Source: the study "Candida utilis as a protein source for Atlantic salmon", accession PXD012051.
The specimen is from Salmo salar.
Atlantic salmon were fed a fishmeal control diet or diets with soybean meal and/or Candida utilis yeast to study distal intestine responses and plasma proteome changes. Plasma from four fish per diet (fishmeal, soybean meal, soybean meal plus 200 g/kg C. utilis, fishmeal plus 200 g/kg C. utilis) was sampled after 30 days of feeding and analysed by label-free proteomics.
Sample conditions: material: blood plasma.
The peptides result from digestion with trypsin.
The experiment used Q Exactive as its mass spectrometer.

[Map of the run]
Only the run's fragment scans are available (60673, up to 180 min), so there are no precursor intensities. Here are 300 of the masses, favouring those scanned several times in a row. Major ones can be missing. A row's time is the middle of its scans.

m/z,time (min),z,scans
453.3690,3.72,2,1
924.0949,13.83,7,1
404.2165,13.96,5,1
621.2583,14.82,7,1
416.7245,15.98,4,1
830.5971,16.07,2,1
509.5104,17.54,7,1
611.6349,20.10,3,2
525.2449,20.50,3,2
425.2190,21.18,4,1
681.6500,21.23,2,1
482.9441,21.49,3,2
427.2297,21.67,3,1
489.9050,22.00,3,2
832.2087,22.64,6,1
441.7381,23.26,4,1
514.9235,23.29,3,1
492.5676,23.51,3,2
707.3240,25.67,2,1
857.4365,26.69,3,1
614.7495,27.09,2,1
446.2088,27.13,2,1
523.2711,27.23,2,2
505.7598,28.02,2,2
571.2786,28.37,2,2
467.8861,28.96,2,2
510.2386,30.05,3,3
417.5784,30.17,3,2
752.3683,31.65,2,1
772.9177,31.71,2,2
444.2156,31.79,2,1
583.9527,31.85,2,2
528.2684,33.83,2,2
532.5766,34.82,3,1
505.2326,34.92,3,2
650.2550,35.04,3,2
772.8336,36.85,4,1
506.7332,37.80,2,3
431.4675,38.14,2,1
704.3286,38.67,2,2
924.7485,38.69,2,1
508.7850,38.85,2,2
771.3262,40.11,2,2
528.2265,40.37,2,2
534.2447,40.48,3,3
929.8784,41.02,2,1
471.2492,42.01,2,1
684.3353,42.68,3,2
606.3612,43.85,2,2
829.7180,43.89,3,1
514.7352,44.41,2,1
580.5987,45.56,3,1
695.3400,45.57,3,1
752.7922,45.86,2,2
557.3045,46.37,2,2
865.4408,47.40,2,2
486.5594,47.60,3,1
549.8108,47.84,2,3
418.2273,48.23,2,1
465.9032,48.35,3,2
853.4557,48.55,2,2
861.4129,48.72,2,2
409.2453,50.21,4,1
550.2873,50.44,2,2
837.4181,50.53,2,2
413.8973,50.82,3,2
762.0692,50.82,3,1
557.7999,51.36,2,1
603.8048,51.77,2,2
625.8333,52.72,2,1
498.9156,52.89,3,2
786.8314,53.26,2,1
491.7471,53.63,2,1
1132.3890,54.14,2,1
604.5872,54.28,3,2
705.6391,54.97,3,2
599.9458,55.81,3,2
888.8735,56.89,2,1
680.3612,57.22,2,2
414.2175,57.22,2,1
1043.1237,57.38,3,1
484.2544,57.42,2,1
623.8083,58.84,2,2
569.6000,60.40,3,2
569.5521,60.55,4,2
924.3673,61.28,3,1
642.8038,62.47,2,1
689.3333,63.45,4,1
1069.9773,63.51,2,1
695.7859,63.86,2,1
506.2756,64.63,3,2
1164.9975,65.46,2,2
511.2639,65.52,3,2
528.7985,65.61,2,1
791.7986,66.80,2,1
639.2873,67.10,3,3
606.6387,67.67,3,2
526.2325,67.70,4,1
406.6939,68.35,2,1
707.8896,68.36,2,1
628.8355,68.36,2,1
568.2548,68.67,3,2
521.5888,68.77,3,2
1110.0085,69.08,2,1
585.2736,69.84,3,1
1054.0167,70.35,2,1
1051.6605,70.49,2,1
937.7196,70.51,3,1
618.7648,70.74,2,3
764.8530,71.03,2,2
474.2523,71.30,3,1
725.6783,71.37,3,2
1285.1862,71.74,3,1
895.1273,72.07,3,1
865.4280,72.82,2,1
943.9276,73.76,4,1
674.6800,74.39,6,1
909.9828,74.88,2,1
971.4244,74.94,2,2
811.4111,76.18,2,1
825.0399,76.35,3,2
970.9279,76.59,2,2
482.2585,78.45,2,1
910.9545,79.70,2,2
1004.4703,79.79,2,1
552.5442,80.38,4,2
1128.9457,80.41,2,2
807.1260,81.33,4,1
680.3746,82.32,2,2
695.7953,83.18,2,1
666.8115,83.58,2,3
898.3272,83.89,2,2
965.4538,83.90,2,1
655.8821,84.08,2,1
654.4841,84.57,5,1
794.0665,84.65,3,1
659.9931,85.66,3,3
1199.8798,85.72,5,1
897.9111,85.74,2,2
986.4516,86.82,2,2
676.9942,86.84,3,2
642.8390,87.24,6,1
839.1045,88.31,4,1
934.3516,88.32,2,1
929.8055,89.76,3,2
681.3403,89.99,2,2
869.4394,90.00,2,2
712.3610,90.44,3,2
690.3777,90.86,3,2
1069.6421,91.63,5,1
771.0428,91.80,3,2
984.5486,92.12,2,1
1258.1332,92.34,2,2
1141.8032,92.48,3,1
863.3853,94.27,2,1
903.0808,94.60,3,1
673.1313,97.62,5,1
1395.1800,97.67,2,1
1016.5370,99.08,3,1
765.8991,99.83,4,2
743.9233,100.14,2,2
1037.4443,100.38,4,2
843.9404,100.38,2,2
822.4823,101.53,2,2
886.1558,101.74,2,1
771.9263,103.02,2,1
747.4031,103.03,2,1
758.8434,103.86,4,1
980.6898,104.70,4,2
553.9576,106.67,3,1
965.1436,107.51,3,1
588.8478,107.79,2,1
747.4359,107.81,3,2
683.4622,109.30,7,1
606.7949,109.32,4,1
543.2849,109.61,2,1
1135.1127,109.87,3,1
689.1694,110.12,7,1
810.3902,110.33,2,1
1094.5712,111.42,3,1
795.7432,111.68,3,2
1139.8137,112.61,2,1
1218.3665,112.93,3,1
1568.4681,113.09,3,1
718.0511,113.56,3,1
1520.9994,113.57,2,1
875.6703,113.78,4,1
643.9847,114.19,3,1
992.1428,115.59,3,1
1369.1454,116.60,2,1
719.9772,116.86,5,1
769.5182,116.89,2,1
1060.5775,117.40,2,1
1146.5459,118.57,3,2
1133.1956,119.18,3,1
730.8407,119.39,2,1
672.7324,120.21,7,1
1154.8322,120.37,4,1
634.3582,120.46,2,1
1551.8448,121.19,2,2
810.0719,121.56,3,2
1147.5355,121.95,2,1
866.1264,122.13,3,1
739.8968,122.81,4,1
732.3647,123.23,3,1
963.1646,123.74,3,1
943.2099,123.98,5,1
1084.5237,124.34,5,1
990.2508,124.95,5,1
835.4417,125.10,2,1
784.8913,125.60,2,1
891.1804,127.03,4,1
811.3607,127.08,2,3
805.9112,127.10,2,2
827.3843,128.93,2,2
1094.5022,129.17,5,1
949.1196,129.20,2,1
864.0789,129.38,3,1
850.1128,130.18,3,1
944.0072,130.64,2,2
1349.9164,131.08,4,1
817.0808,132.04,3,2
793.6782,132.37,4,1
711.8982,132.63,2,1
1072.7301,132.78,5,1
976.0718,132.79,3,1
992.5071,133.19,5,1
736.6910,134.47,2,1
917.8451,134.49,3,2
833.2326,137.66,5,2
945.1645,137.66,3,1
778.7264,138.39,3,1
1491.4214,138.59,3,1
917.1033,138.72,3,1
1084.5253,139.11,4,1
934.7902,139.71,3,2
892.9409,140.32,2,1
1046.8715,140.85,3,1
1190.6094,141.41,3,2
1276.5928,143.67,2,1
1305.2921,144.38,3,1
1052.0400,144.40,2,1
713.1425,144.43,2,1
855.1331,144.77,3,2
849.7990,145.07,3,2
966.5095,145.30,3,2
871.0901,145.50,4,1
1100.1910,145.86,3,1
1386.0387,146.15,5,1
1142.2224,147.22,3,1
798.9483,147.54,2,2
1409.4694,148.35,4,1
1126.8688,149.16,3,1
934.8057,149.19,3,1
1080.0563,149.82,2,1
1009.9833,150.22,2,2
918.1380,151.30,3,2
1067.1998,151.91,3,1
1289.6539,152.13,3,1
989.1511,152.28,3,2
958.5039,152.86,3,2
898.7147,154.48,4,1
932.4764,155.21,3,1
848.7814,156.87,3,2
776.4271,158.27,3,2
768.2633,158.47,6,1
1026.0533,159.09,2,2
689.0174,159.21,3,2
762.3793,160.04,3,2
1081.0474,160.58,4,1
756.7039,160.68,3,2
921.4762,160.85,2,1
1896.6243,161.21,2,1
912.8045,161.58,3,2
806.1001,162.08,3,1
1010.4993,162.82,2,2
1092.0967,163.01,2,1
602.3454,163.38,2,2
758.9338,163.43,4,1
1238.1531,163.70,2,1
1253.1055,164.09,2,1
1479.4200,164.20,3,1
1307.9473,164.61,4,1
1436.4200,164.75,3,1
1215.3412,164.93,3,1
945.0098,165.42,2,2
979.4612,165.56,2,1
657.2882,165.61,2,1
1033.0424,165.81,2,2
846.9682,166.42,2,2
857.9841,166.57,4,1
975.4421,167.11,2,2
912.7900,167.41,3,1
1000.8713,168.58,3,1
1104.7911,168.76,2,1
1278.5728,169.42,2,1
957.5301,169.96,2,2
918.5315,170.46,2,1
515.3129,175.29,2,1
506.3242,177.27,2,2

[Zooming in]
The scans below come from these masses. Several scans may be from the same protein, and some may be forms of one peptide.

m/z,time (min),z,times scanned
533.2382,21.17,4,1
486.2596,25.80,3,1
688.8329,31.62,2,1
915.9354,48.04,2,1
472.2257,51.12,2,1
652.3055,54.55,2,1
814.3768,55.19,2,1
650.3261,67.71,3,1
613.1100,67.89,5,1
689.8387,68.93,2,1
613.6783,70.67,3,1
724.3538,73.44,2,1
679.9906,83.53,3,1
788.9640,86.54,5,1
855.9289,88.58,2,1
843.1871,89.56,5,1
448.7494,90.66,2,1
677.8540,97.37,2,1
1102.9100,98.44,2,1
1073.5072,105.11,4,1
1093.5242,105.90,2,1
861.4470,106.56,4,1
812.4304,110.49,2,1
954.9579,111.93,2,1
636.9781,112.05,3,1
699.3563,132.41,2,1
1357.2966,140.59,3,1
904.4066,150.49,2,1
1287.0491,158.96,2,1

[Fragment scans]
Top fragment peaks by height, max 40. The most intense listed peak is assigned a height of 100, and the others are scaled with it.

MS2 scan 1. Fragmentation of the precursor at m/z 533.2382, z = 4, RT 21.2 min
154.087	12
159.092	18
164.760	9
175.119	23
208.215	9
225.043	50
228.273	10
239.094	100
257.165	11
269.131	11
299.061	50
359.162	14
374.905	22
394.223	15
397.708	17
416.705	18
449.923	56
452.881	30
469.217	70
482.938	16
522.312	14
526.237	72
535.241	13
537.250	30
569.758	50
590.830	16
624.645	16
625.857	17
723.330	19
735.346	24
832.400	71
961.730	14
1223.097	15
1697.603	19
Proposed peptide: HRQDWVDNSC[Carbamidomethyl]PDETKDK
Est. probability: 90%
Other possibilities: none in contention
Fragment annotation: 735.35 y6, 832.40 y7 +P, 416.71 y7^2+, 537.25 b4, 269.13 b4^2+, 723.33 b5 +W, 469.22 b7^2+ +VD, 526.24 b8^2+ +N, 569.76 b9^2+ +S, 159.09 immonium W

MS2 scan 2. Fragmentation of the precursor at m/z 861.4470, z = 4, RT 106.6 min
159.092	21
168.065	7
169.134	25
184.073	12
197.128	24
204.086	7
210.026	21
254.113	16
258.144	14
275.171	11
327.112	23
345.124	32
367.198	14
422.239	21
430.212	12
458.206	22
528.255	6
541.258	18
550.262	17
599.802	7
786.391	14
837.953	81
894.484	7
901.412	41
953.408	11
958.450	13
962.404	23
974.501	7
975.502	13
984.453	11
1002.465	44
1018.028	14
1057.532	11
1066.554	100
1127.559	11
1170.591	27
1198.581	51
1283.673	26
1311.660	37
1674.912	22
Proposed peptide: TWRDNLDTPVIPSC[Carbamidomethyl]IPVC[Carbamidomethyl]GRPTVSLSVFQK
Est. probability: 90%
Other possibilities: none in contention
Fragment annotation: 275.17 y2 +QK, 422.24 y3 +F, 1674.91 y15, 837.95 y15^2+, 894.48 y16^2+ +I, 974.50 y17^2+ +C[Carbamidomethyl], 1018.03 y18^2+ +S, 1066.55 y19^2+ +P, 786.39 b6, 901.41 b7 +D, 1002.47 b8 +T, 550.26 b9^2+ +P, 1198.58 b10 +V, 599.80 b10^2+, 1311.66 b11 +I, 258.14 y2-17, 1057.53 y19-18^2+, 541.26 b4-18, 984.45 b8-18, 1170.59 a10, 1283.67 a11, 169.13 internal-PV-28, 197.13 internal-PV, 327.11 internal-PSC[Carbamidomethyl]-18, 345.12 internal-PSC[Carbamidomethyl], 458.21 internal-IPSC[Carbamidomethyl], 159.09 immonium W

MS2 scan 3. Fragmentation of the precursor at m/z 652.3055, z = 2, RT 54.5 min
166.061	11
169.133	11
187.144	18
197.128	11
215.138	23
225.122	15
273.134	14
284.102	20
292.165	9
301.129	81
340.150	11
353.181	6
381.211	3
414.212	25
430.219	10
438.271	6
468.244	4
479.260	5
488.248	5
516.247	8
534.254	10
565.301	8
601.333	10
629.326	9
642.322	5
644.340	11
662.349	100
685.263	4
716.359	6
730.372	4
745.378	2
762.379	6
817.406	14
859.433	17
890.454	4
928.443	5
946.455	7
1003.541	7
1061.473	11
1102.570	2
Proposed peptide: unidentified

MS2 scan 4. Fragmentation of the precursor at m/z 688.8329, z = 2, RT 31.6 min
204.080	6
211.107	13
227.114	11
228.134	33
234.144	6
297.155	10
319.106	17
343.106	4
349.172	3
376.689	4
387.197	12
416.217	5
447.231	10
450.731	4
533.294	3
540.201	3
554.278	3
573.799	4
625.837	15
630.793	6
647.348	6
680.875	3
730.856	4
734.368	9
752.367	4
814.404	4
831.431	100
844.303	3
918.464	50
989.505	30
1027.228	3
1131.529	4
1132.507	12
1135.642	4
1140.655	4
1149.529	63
Proposed peptide: VQC[Carbamidomethyl]ASPSSITNGR
Est. probability: 99%
Other possibilities: none in contention
Fragment annotation: 447.23 y4, 647.35 y6 +SI, 831.43 y8 +PS, 416.22 y8^2+, 918.46 y9 +S, 989.51 y10 +A, 1149.53 y11 +C[Carbamidomethyl], 228.13 b2 +VQ, 814.40 y8-17, 450.73 y9-18^2+, 1131.53 y11-18, 1132.51 y11-17, 630.79 y12-17^2+, 211.11 b2-17, 319.11 internal-C[Carbamidomethyl]AS

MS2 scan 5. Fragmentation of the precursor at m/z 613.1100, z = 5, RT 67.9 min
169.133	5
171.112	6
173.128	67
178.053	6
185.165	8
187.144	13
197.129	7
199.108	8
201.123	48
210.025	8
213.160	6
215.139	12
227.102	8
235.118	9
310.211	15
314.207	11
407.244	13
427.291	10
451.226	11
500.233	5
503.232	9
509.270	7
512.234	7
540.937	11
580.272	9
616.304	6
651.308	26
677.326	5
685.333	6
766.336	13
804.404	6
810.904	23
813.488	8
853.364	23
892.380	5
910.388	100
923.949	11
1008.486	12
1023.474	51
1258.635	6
Proposed peptide: LTLVLQTDDTNPEPHQHLGFSAHYQAK picked at isotope +1
Est. probability: 85%
Other possibilities: none in contention
Fragment annotation: 509.27 y4, 804.40 y7 +SAH, 1008.49 y9 +GF, 1258.64 y11 +HL, 810.90 y14^2+ +PHQ, 540.94 y14^3+, 923.95 y16^2+ +PE, 616.30 y16^3+, 215.14 b2 +LT, 427.29 b4 +LV, 201.12 y2-17, 685.33 y12-17^2+, 197.13 b2-18, 310.21 b3-18, 187.14 a2, 314.21 internal-TLV, 500.23 internal-PHQH

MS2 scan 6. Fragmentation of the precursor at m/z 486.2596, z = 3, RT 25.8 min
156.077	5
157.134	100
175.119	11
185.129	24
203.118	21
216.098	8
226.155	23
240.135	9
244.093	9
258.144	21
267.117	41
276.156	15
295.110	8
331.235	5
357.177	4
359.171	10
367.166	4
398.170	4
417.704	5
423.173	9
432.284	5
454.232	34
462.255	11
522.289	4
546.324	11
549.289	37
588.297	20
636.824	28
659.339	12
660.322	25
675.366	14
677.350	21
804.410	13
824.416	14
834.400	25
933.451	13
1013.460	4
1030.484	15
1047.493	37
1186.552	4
Proposed peptide: ALPKNEEENTALK
Est. probability: 99%
Other possibilities: none in contention
Fragment annotation: 331.24 y3 +ALK, 432.28 y4 +T, 546.32 y5 +N, 675.37 y6 +E, 804.41 y7 +E, 933.45 y8 +E, 1047.49 y9 +N, 588.30 y10^2+ +K, 636.82 y11^2+ +P, 185.13 b2 +AL, 157.13 a2, 216.10 internal-NT, 226.16 internal-PK, 244.09 internal-NE

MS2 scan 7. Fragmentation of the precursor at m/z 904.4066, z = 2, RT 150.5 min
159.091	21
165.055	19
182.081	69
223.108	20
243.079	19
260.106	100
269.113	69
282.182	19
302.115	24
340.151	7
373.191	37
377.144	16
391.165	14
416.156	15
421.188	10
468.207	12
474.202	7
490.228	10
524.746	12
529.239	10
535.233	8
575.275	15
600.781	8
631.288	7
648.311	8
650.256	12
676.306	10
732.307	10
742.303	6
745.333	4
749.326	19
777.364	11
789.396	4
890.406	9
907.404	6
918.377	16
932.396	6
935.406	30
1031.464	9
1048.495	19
Proposed peptide: VC[Carbamidomethyl]IFNDWLTSTMASY
Est. probability: 99%
Other possibilities: none in contention
Fragment annotation: 182.08 y1 +Y, 269.11 y2 +S, 340.15 y3 +A, 260.11 b2 +VC[Carbamidomethyl], 373.19 b3 +I, 749.33 b6 +FND, 935.41 b7 +W, 1048.50 b8 +L, 742.30 y7-18, 732.31 b6-17, 918.38 b7-17, 1031.46 b8-17, 302.12 internal-DW, 377.14 internal-FND, 391.17 internal-STMA, 416.16 internal-NDW, 421.19 internal-C[Carbamidomethyl]IF, 490.23 internal-IFND, 529.24 internal-NDWL, 535.23 internal-C[Carbamidomethyl]IFN, 159.09 immonium W

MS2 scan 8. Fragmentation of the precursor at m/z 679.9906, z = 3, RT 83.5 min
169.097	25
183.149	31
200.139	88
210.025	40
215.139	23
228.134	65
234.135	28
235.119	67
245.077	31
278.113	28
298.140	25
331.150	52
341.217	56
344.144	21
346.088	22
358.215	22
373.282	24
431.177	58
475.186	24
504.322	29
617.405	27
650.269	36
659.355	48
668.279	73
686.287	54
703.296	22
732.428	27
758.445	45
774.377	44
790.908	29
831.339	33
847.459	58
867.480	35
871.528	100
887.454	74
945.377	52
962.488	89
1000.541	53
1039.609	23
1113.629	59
Proposed peptide: HPNYSSYNIDN[Deamidated]DIMLIK
Est. probability: 99%
Other possibilities: none in contention
Fragment annotation: 373.28 y3 +LIK, 504.32 y4 +M, 617.41 y5 +I, 732.43 y6 +D, 847.46 y7 +N[Deamidated], 962.49 y8 +D, 235.12 b2 +HP, 686.29 b6, 331.15 b3-18, 668.28 b6-18, 831.34 b7-18, 945.38 b8-18, 344.14 internal-IDN[Deamidated], 346.09 internal-DN[Deamidated]D, 358.22 internal-IML, 475.19 internal-N[Deamidated]DIM

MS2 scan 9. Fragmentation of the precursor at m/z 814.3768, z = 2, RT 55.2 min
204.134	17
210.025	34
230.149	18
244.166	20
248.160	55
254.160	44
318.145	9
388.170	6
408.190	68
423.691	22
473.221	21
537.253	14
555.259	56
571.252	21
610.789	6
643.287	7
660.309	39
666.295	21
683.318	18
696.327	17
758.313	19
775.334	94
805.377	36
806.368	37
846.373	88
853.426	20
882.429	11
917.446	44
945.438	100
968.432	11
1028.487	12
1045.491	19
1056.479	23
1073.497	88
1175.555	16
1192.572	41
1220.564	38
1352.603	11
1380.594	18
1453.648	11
Proposed peptide: RPGSFDDAVQFC[Carbamidomethyl]TK
Est. probability: 99%
Other possibilities: none in contention
Fragment annotation: 248.16 y2 +TK, 408.19 y3 +C[Carbamidomethyl], 555.26 y4 +F, 683.32 y5 +Q, 853.43 y7 +AV, 254.16 b2 +RP, 660.31 b6, 775.33 b7 +D, 388.17 b7^2+, 846.37 b8 +A, 423.69 b8^2+, 945.44 b9 +V, 473.22 b9^2+, 1073.50 b10 +Q, 537.25 b10^2+, 1220.56 b11 +F, 610.79 b11^2+, 1380.59 b12 +C[Carbamidomethyl], 230.15 y2-18, 666.30 y5-17, 1453.65 y13-18, 643.29 b6-17, 758.31 b7-17, 1056.48 b10-17, 917.45 a9, 1192.57 a11, 1352.60 a12, 805.38 precursor-18^2+

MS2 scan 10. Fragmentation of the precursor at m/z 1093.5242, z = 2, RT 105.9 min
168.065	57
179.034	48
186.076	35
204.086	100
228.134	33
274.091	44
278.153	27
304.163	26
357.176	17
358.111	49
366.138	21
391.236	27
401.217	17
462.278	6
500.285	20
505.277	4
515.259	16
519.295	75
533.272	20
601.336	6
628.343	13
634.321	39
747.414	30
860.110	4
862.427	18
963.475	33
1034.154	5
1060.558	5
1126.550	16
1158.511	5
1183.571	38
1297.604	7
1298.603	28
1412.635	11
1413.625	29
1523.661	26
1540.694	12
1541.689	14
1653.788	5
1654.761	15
Proposed peptide: no confident match

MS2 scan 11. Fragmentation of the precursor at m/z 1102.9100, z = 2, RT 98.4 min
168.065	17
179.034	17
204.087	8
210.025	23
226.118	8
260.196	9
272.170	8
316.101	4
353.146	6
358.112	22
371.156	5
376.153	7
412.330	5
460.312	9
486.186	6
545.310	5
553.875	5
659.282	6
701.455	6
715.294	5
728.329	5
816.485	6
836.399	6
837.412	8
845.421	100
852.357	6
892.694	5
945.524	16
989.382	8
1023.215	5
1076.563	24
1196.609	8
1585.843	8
Proposed peptide: no reliable match

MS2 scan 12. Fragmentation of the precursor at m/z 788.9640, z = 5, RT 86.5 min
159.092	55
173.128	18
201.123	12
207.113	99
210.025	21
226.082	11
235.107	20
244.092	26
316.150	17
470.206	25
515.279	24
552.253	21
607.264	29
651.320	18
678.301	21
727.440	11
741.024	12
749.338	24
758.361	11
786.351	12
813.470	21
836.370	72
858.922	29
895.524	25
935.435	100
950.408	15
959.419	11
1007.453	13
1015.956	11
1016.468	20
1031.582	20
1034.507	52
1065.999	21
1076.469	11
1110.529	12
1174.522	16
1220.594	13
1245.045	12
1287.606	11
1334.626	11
Proposed peptide: AYSQAHQVSLNSGYHFC[Carbamidomethyl]GGSLVNENWVVSAAHC[Carbamidomethyl]YK
Est. probability: 90%
Other possibilities: none in contention
Fragment annotation: 470.21 y3 +C[Carbamidomethyl]YK, 607.26 y4 +H, 678.30 y5 +A, 749.34 y6 +A, 836.37 y7 +S, 935.44 y8 +V, 1034.51 y9 +V, 1220.59 y10 +W, 1334.63 y11 +N, 235.11 b2 +AY, 786.35 b7, 1076.47 b20^2+, 207.11 a2, 758.36 a7, 173.13 internal-SL-28, 201.12 internal-SL, 226.08 internal-NE-18, 244.09 internal-NE, 159.09 immonium W

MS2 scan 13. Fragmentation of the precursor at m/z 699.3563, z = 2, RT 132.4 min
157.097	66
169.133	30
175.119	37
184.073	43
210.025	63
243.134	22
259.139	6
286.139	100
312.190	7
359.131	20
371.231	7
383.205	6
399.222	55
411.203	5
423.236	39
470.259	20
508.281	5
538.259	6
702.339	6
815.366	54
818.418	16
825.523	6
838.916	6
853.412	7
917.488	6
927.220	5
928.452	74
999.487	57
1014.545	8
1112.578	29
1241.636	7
Proposed peptide: [Carbamyl]-LELAINYDFTR
Est. probability: 90%
Other possibilities: none in contention
Fragment annotation: 175.12 y1 +R, 423.24 y3 +FT, 538.26 y4 +D, 815.37 y6 +NY, 928.45 y7 +I, 999.49 y8 +A, 1112.58 y9 +L, 157.10 b1 +[Carbamyl]-L, 286.14 b2 +E, 399.22 b3 +L, 470.26 b4 +A, 259.14 y2-17, 371.23 a3, 243.13 internal-EL

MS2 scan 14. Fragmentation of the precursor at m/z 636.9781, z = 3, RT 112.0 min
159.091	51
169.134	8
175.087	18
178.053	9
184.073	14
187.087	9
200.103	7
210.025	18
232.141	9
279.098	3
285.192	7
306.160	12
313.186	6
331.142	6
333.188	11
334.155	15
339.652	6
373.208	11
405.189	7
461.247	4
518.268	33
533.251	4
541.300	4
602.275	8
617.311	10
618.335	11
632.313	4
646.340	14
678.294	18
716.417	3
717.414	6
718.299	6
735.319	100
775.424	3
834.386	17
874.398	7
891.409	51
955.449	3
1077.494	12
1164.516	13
Proposed peptide: FWAAGIVSWGVGC[Carbamidomethyl]GQTGR
Est. probability: 99%
Other possibilities: none in contention
Fragment annotation: 232.14 y2 +GR, 333.19 y3 +T, 461.25 y4 +Q, 518.27 y5 +G, 678.29 y6 +C[Carbamidomethyl], 339.65 y6^2+, 735.32 y7 +G, 834.39 y8 +V, 891.41 y9 +G, 1077.49 y10 +W, 1164.52 y11 +S, 334.16 b2 +FW, 405.19 b3 +A, 533.25 b5 +AG, 646.34 b6 +I, 331.14 y6-17^2+, 718.30 y7-17, 306.16 a2, 618.34 a6, 200.10 internal-AAG, 313.19 internal-AAGI, 159.09 immonium W

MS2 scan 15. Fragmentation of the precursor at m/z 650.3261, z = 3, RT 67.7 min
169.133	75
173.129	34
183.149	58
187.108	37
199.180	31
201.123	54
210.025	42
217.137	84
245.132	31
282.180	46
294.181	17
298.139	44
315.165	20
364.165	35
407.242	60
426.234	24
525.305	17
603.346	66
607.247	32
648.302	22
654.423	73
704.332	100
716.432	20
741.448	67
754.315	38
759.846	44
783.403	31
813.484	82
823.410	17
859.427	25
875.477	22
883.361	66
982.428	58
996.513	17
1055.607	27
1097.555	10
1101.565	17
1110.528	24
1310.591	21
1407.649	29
Proposed peptide: VSIIEPAEKVEFNEC[Carbamidomethyl]GK
Est. probability: 99%
Other possibilities: none in contention
Fragment annotation: 364.17 y3 +C[Carbamidomethyl]GK, 607.25 y5 +NE, 754.32 y6 +F, 883.36 y7 +E, 982.43 y8 +V, 1110.53 y9 +K, 1310.59 y11 +AE, 1407.65 y12 +P, 704.33 y12^2+, 187.11 b2 +VS, 759.85 y13-18^2+, 282.18 b3-18, 525.31 b10-17^2+, 298.14 internal-EPA, 426.23 internal-PAEK

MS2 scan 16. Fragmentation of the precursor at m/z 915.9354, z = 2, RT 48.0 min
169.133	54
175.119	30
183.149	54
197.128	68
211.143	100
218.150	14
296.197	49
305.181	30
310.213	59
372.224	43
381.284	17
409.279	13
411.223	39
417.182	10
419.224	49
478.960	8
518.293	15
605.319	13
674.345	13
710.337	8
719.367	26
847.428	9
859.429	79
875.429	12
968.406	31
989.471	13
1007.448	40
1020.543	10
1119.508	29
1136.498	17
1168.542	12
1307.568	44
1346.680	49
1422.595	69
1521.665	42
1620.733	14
Proposed peptide: LPVVDGNEC[Carbamidomethyl]QNSVNSAK
Est. probability: 99%
Other possibilities: none in contention
Fragment annotation: 218.15 y2 +AK, 305.18 y3 +S, 419.22 y4 +N, 518.29 y5 +V, 605.32 y6 +S, 719.37 y7 +N, 847.43 y8 +Q, 1007.45 y9 +C[Carbamidomethyl], 1136.50 y10 +E, 1307.57 y12 +GN, 1422.60 y13 +D, 1521.67 y14 +V, 1620.73 y15 +V, 211.14 b2 +LP, 310.21 b3 +V, 409.28 b4 +V, 183.15 a2, 381.28 a4, 169.13 internal-PV-28, 197.13 internal-PV, 296.20 internal-PVV, 411.22 internal-PVVD

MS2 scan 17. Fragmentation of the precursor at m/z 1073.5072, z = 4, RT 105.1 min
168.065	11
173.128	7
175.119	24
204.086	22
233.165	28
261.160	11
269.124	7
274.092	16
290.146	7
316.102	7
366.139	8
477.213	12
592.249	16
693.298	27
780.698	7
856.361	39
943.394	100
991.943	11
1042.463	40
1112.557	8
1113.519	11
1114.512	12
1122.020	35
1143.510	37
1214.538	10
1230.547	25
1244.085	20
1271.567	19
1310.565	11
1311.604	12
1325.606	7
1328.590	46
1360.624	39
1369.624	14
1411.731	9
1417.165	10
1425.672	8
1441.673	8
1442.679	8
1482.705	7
Proposed peptide: FISGSQNQHLSVIQYHC[Carbamidomethyl]NEPFYSLLGGATVSYTC[Carbamidomethyl]AADR
Est. probability: 99%
Other possibilities: none in contention
Fragment annotation: 175.12 y1 +R, 290.15 y2 +D, 592.25 y5 +C[Carbamidomethyl]AA, 693.30 y6 +T, 856.36 y7 +Y, 943.39 y8 +S, 1042.46 y9 +V, 1143.51 y10 +T, 1214.54 y11 +A, 1271.57 y12 +G, 1328.59 y13 +G, 1441.67 y14 +L, 261.16 b2 +FI, 1112.56 b10, 1411.73 b13 +SVI, 1122.02 b19^2+, 780.70 b20^3+ +P, 1244.09 b21^2+ +F, 1325.61 b22^2+ +Y, 1425.67 b24^2+ +SL, 1360.62 b23-17^2+, 1417.17 b24-17^2+, 233.17 a2, 1442.68 y14 iso1

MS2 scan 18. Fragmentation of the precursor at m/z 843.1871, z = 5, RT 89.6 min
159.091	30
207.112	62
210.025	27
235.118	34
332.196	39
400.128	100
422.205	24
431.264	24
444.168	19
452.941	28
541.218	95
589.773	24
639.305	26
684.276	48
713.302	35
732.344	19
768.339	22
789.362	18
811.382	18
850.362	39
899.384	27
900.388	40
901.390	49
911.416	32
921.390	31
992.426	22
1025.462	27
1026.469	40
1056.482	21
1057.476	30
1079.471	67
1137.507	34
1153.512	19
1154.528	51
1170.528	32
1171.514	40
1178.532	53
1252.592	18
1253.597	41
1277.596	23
Proposed peptide: AYSQPHQVSLNSGYHFC[Carbamidomethyl]GGSLVNENWVVSAAHC[Carbamidomethyl]YQSR picked at isotope +2
Est. probability: 60%
Other possibilities: AYSQPHQVSLNSGYHFC[Carbamidomethyl]GGSLVN[Deamidated]ENWVVSAAHC[Carbamidomethyl]YQSR picked at isotope +1 - 15%; AYSQPHQVSLN[Deamidated]SGYHFC[Carbamidomethyl]GGSLVNENWVVSAAHC[Carbamidomethyl]YQSR picked at isotope +1 - 5%; AYSQPHQVSLNSGYHFC[Carbamidomethyl]GGSLVNEN[Deamidated]WVVSAAHC[Carbamidomethyl]YQSR picked at isotope +1 - 5%
The 1 Da shift has two readings: isotope or deamidation.
Fragment annotation (top candidate): 713.30 y5, 850.36 y6 +H, 921.39 y7 +A, 992.43 y8 +A, 1079.47 y9 +S, 1178.53 y10 +V, 589.77 y10^2+, 1277.60 y11 +V, 639.31 y11^2+, 732.34 y12^2+ +W, 789.36 y13^2+ +N, 1252.59 b23^2+, 1137.51 b21-17^2+, 207.11 a2, 159.09 immonium W

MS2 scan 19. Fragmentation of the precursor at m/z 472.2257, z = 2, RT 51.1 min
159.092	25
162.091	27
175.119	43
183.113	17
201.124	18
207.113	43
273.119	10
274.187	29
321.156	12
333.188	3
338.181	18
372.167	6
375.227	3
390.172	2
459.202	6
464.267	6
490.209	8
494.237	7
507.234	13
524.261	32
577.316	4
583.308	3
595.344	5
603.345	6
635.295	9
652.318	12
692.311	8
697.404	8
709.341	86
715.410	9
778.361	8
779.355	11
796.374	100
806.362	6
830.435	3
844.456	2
Proposed peptide: FSGQWYR
Est. probability: 99%
Other possibilities: none in contention
Fragment annotation: 175.12 y1 +R, 338.18 y2 +Y, 524.26 y3 +W, 652.32 y4 +Q, 709.34 y5 +G, 796.37 y6 +S, 321.16 y2-17, 507.23 y3-17, 635.30 y4-17, 692.31 y5-17, 778.36 y6-18, 207.11 a2, 273.12 internal-SGQ, 372.17 internal-GQW, 459.20 internal-SGQW, 159.09 immonium W

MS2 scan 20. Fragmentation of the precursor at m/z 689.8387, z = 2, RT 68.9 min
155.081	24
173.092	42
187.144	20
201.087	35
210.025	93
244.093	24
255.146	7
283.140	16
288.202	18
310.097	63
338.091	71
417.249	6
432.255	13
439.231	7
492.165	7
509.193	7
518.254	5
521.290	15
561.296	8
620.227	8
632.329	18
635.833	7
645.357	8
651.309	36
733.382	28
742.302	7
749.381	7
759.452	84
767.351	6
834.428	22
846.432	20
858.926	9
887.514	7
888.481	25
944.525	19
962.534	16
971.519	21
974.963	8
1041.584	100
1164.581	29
Proposed peptide: C[Pyro-carbamidomethyl]GHPGQPNIFIR
Est. probability: 40%
Other possibilities: none in contention
Fragment annotation: 288.20 y2 +IR, 759.45 y6, 887.51 y7 +Q, 944.53 y8 +G, 1041.58 y9 +P, 521.29 y9^2+, 338.09 b3 +C[Pyro-carbamidomethyl]GH, 492.17 b5 +PG, 620.23 b6 +Q, 310.10 a3, 155.08 internal-PG, 283.14 internal-PGQ

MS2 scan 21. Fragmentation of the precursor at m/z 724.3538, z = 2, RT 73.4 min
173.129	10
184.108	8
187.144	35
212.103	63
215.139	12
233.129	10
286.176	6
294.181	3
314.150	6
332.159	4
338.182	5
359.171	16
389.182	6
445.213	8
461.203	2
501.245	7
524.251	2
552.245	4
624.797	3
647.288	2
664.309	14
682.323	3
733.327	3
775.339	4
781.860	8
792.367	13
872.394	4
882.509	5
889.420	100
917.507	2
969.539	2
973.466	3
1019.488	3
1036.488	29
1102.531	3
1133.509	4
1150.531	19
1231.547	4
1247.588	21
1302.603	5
Proposed peptide: VTPNFPQYYYR
Est. probability: 99%
Other possibilities: none in contention
Fragment annotation: 338.18 y2 +YR, 501.25 y3 +Y, 664.31 y4 +Y, 792.37 y5 +Q, 889.42 y6 +P, 445.21 y6^2+, 1036.49 y7 +F, 1150.53 y8 +N, 1247.59 y9 +P, 647.29 y4-17, 775.34 y5-17, 872.39 y6-17, 1133.51 y8-17, 173.13 a2, 184.11 internal-PN-28, 212.10 internal-PN, 359.17 internal-PNF, 389.18 internal-PQY, 552.25 internal-PQYY

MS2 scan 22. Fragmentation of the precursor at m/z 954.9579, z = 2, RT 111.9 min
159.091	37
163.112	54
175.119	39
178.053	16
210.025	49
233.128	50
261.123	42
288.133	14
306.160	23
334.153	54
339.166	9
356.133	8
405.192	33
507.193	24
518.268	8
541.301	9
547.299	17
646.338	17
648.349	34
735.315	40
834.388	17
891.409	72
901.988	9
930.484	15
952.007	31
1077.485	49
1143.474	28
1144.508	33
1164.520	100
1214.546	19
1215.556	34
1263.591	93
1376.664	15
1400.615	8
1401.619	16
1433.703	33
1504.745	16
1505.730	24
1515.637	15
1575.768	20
Same neutral mass as scan 14, in a different charge state and at about the same time. Recurring here: scan 14's b3, b6, y5, y7, y8, y9, y10 and y11.
Proposed peptide: FWAAGIVSWGVGC[Carbamidomethyl]GQTGR
Est. probability: 99%
Other possibilities: none in contention
Fragment annotation: 175.12 y1 +R, 518.27 y5, 735.32 y7 +GC[Carbamidomethyl], 834.39 y8 +V, 891.41 y9 +G, 1077.49 y10 +W, 1164.52 y11 +S, 1263.59 y12 +V, 1376.66 y13 +I, 1433.70 y14 +G, 1504.75 y15 +A, 1575.77 y16 +A, 334.15 b2 +FW, 405.19 b3 +A, 646.34 b6 +AGI, 306.16 a2, 159.09 immonium W

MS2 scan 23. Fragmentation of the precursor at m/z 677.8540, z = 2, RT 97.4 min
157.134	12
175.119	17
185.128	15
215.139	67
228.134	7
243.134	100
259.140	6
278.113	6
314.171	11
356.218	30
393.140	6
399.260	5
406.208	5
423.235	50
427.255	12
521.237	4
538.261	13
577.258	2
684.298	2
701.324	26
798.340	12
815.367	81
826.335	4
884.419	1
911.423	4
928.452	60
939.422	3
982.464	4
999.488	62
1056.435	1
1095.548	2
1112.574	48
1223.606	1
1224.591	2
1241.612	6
Relative to scan 13, the neutral mass is about 43.00 Da lighter. Recurring here: scan 13's y1, y3, y4, y6, y7, y8 and y9. Shifted by that mass: scan 13's b2 to 243.13, b3 to 356.22, b4 to 427.26.
Proposed peptide: LELAINYDFTR
Est. probability: 99%
Other possibilities: none in contention
Fragment annotation: 175.12 y1 +R, 423.24 y3 +FT, 538.26 y4 +D, 701.32 y5 +Y, 815.37 y6 +N, 928.45 y7 +I, 999.49 y8 +A, 1112.57 y9 +L, 1241.61 y10 +E, 243.13 b2 +LE, 356.22 b3 +L, 427.26 b4 +A, 259.14 y2-17, 406.21 y3-17, 521.24 y4-17, 684.30 y5-17, 798.34 y6-17, 911.42 y7-17, 982.46 y8-17, 1095.55 y9-17, 1223.61 y10-18, 1224.59 y10-17, 215.14 a2, 399.26 a4, 157.13 internal-LA-28, 185.13 internal-LA, 228.13 internal-IN, 278.11 internal-NY, 314.17 internal-ELA, 393.14 internal-NYD

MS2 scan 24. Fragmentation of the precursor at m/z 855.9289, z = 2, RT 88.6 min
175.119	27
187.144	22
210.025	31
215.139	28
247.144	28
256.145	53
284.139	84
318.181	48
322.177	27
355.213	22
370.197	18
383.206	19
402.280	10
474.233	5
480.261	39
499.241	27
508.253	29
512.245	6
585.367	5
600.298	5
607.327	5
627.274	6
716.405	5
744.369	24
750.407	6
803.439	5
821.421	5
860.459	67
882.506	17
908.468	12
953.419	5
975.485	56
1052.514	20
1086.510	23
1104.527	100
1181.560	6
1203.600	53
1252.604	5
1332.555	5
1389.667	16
Proposed peptide: [Gln->pyro-Glu]-QLPWVEDGSNAEVKR
Est. probability: 99%
Other possibilities: none in contention
Fragment annotation: 175.12 y1 +R, 402.28 y3 +VK, 716.41 y6 +NAE, 803.44 y7 +S, 860.46 y8 +G, 975.49 y9 +D, 1104.53 y10 +E, 1203.60 y11 +V, 1389.67 y12 +W, 322.18 b3 +[Gln->pyro-Glu]-QLP, 508.25 b4 +W, 607.33 b5 +V, 1086.51 y10-18, 480.26 a4, 256.15 internal-PW-28, 284.14 internal-PW, 383.21 internal-PWV, 627.27 internal-PWVED

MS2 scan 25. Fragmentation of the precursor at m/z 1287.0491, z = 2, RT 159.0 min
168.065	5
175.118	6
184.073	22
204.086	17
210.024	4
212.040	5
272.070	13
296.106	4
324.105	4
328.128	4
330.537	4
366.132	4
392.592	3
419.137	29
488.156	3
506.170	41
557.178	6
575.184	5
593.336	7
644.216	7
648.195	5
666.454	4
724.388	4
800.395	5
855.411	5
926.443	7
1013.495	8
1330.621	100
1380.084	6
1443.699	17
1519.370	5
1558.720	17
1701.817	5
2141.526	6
Proposed peptide: [Gln->pyro-Glu]-QC[Carbamidomethyl]FSSC[Carbamidomethyl]YVDLPGYSAMMGTLFR
Est. probability: 99%
Other possibilities: none in contention
Fragment annotation: 175.12 y1 +R, 593.34 y5, 724.39 y6 +M, 855.41 y7 +M, 926.44 y8 +A, 1013.50 y9 +S, 1330.62 y12 +PGY, 1443.70 y13 +L, 1558.72 y14 +D, 272.07 b2 +[Gln->pyro-Glu]-QC[Carbamidomethyl], 419.14 b3 +F, 506.17 b4 +S, 488.16 b4-18, 575.18 b5-18

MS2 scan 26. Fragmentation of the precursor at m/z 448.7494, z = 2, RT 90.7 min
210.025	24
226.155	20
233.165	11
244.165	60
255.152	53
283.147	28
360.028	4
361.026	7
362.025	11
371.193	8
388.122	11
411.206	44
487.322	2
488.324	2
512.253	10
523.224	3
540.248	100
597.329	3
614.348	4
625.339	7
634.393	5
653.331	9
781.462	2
Proposed peptide: VSSHEIPK
Est. probability: 50%
Other possibilities: none in contention
Fragment annotation: 244.17 y2 +PK, 411.21 b4, 540.25 b5 +E, 653.33 b6 +I, 226.16 y2-18

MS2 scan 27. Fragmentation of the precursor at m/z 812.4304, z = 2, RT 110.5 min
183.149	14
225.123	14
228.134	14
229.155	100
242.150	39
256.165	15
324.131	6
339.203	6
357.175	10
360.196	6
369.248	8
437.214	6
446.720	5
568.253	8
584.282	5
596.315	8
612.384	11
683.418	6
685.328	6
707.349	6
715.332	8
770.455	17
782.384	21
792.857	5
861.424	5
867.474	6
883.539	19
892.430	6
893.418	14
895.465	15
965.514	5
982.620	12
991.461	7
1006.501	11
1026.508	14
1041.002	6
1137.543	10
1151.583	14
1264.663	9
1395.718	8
Proposed peptide: LQQPLTFHADIMPL
Est. probability: 80%
Other possibilities: none in contention
Fragment annotation: 229.16 y2 +PL, 360.20 y3 +M, 242.15 b2 +LQ, 965.51 b8, 1151.58 b10 +AD, 1264.66 b11 +I, 1395.72 b12 +M, 1026.51 y9-18, 225.12 b2-17, 324.13 internal-HAD, 339.20 internal-QPL, 437.21 internal-HADI, 596.32 internal-PLTFH

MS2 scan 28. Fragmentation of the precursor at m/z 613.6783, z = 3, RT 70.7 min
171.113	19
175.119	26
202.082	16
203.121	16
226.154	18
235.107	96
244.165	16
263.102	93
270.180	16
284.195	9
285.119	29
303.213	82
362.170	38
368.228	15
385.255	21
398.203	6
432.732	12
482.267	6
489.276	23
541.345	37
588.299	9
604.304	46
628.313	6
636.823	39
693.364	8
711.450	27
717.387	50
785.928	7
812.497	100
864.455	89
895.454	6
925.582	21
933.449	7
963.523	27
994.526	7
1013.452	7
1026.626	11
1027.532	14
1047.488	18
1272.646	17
Compared with scan 6, the neutral mass is about 382.26 Da heavier. The peaks in common include scan 6's y8, y9, y10^2+ and y11^2+.
Proposed peptide: GLVLALPKNEEENTALK
Est. probability: 90%
Other possibilities: none in contention
Fragment annotation: 933.45 y8, 1047.49 y9 +N, 588.30 y10^2+ +K, 1272.65 y11 +P, 636.82 y11^2+, 693.36 y12^2+ +L, 171.11 b2 +GL, 270.18 b3 +V, 628.31 y11-17^2+

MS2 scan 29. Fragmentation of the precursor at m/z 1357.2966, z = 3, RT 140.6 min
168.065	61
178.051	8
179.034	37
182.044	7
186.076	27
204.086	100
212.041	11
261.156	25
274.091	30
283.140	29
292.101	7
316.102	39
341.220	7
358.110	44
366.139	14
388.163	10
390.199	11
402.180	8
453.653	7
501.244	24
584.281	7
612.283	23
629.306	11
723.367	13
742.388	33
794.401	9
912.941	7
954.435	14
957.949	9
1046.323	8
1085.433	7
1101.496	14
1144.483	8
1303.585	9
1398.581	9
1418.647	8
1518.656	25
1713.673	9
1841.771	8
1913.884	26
Proposed peptide: LQC[Carbamidomethyl]LNIPILSYSDC[Carbamidomethyl]NNSYPGQITNAMFC[Carbamidomethyl]AGYLEGGK picked at isotope +1
Est. probability: 80%
Other possibilities: none in contention
Fragment annotation: 261.16 y3 +GGK, 390.20 y4 +E, 723.37 y7 +GYL, 794.40 y8 +A, 954.44 y9 +C[Carbamidomethyl], 1101.50 y10 +F, 1303.59 y12 +AM, 1518.66 y14 +TN, 1913.88 y18, 402.18 b3 +LQC[Carbamidomethyl], 629.31 b5 +LN, 742.39 b6 +I, 612.28 b5-17, 283.14 internal-PGQ, 341.22 internal-LNI, 388.16 internal-C[Carbamidomethyl]LN, 501.24 internal-C[Carbamidomethyl]LNI

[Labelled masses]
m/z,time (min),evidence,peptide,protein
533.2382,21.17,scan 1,HRQDWVDNSC[Carbamidomethyl]PDETKDK,Plexin domain-containing protein 2 isoform X1 (A0A1S3NDV5)
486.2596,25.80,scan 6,ALPKNEEENTALK,MBL2
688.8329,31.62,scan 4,VQC[Carbamidomethyl]ASPSSITNGR,c1r
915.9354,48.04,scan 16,LPVVDGNEC[Carbamidomethyl]QNSVNSAK,c1r
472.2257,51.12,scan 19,FSGQWYR,lcn15
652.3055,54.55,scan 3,no label,-
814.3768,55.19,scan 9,RPGSFDDAVQFC[Carbamidomethyl]TK,MBL2
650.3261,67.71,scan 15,VSIIEPAEKVEFNEC[Carbamidomethyl]GK,a variant or close relative of Hepatocyte growth factor-like protein isoform X1 (A0A1S3LE48)
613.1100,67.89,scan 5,LTLVLQTDDTNPEPHQHLGFSAHYQAK picked at isotope +1,c1r
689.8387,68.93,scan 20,C[Pyro-carbamidomethyl]GHPGQPNIFIR (only a guess),"Hepatocyte growth factor-like protein isoform X1 (A0A1S3LE48), if the peptide is right"
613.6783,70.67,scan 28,GLVLALPKNEEENTALK,MBL2
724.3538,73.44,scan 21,VTPNFPQYYYR,c1r
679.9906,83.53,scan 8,HPNYSSYNIDN[Deamidated]DIMLIK,Trypsin-2 (P35032)
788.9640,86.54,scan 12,AYSQAHQVSLNSGYHFC[Carbamidomethyl]GGSLVNENWVVSAAHC[Carbamidomethyl]YK,a variant or close relative of Trypsin-2 (P35032)
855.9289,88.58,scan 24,[Gln->pyro-Glu]-QLPWVEDGSNAEVKR,Hepatocyte growth factor-like protein isoform X1 (A0A1S3LE48)
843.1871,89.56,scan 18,AYSQPHQVSLNSGYHFC[Carbamidomethyl]GGSLVNENWVVSAAHC[Carbamidomethyl]YQSR picked at isotope +2 (uncertain),Trypsin-2 (P35032)
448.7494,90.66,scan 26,VSSHEIPK (uncertain),"EF-hand calcium-binding domain-containing protein 14 isoform X1 (A0A1S3LXN4), if the peptide is right"
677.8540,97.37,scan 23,LELAINYDFTR,MBL2
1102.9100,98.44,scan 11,no label,-
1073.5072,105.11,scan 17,FISGSQNQHLSVIQYHC[Carbamidomethyl]NEPFYSLLGGATVSYTC[Carbamidomethyl]AADR,c1r
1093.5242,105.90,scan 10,no label,-
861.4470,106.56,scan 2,TWRDNLDTPVIPSC[Carbamidomethyl]IPVC[Carbamidomethyl]GRPTVSLSVFQK,c1r
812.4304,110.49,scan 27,LQQPLTFHADIMPL (uncertain),"c1r, if the peptide is right"
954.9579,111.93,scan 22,FWAAGIVSWGVGC[Carbamidomethyl]GQTGR,c1r
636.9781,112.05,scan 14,FWAAGIVSWGVGC[Carbamidomethyl]GQTGR,c1r
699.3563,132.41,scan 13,[Carbamyl]-LELAINYDFTR,MBL2
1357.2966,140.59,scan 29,LQC[Carbamidomethyl]LNIPILSYSDC[Carbamidomethyl]NNSYPGQITNAMFC[Carbamidomethyl]AGYLEGGK picked at isotope +1 (uncertain),"a variant or close relative of Trypsin-2 (P35032), if the peptide is right"
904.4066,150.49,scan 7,VC[Carbamidomethyl]IFNDWLTSTMASY,a variant or close relative of Trypsin-2 (P35032)
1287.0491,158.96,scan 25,[Gln->pyro-Glu]-QC[Carbamidomethyl]FSSC[Carbamidomethyl]YVDLPGYSAMMGTLFR,Hepatocyte growth factor-like protein isoform X1 (A0A1S3LE48)

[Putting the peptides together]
- Scans 2, 4, 5, 14, 16, 17, 21 and 22: 7 peptides of complement subcomponent C1r (c1r, A0ABM3DC40). These scans cover residues 115-141, 308-331, 389-456, 606-622 and 668-685 of its 707 residues. Scan 27 may belong here too.
- Scans 6, 9, 13, 23 and 28: 4 peptides of Mannose-binding protein C (MBL2, B5XEZ1). These scans cover residues 112-122, 134-147 and 149-165 of its 240 residues.
- Scans 7, 8, 12 and 18: 4 peptides of Trypsin-2 (P35032) or of its close relatives. Scan 29 may belong here too.
- Scans 15, 24 and 25: 3 peptides of Hepatocyte growth factor-like protein isoform X1 (LOC106566001, A0A1S3LE48) or of its close relatives. Scan 20 may belong here too.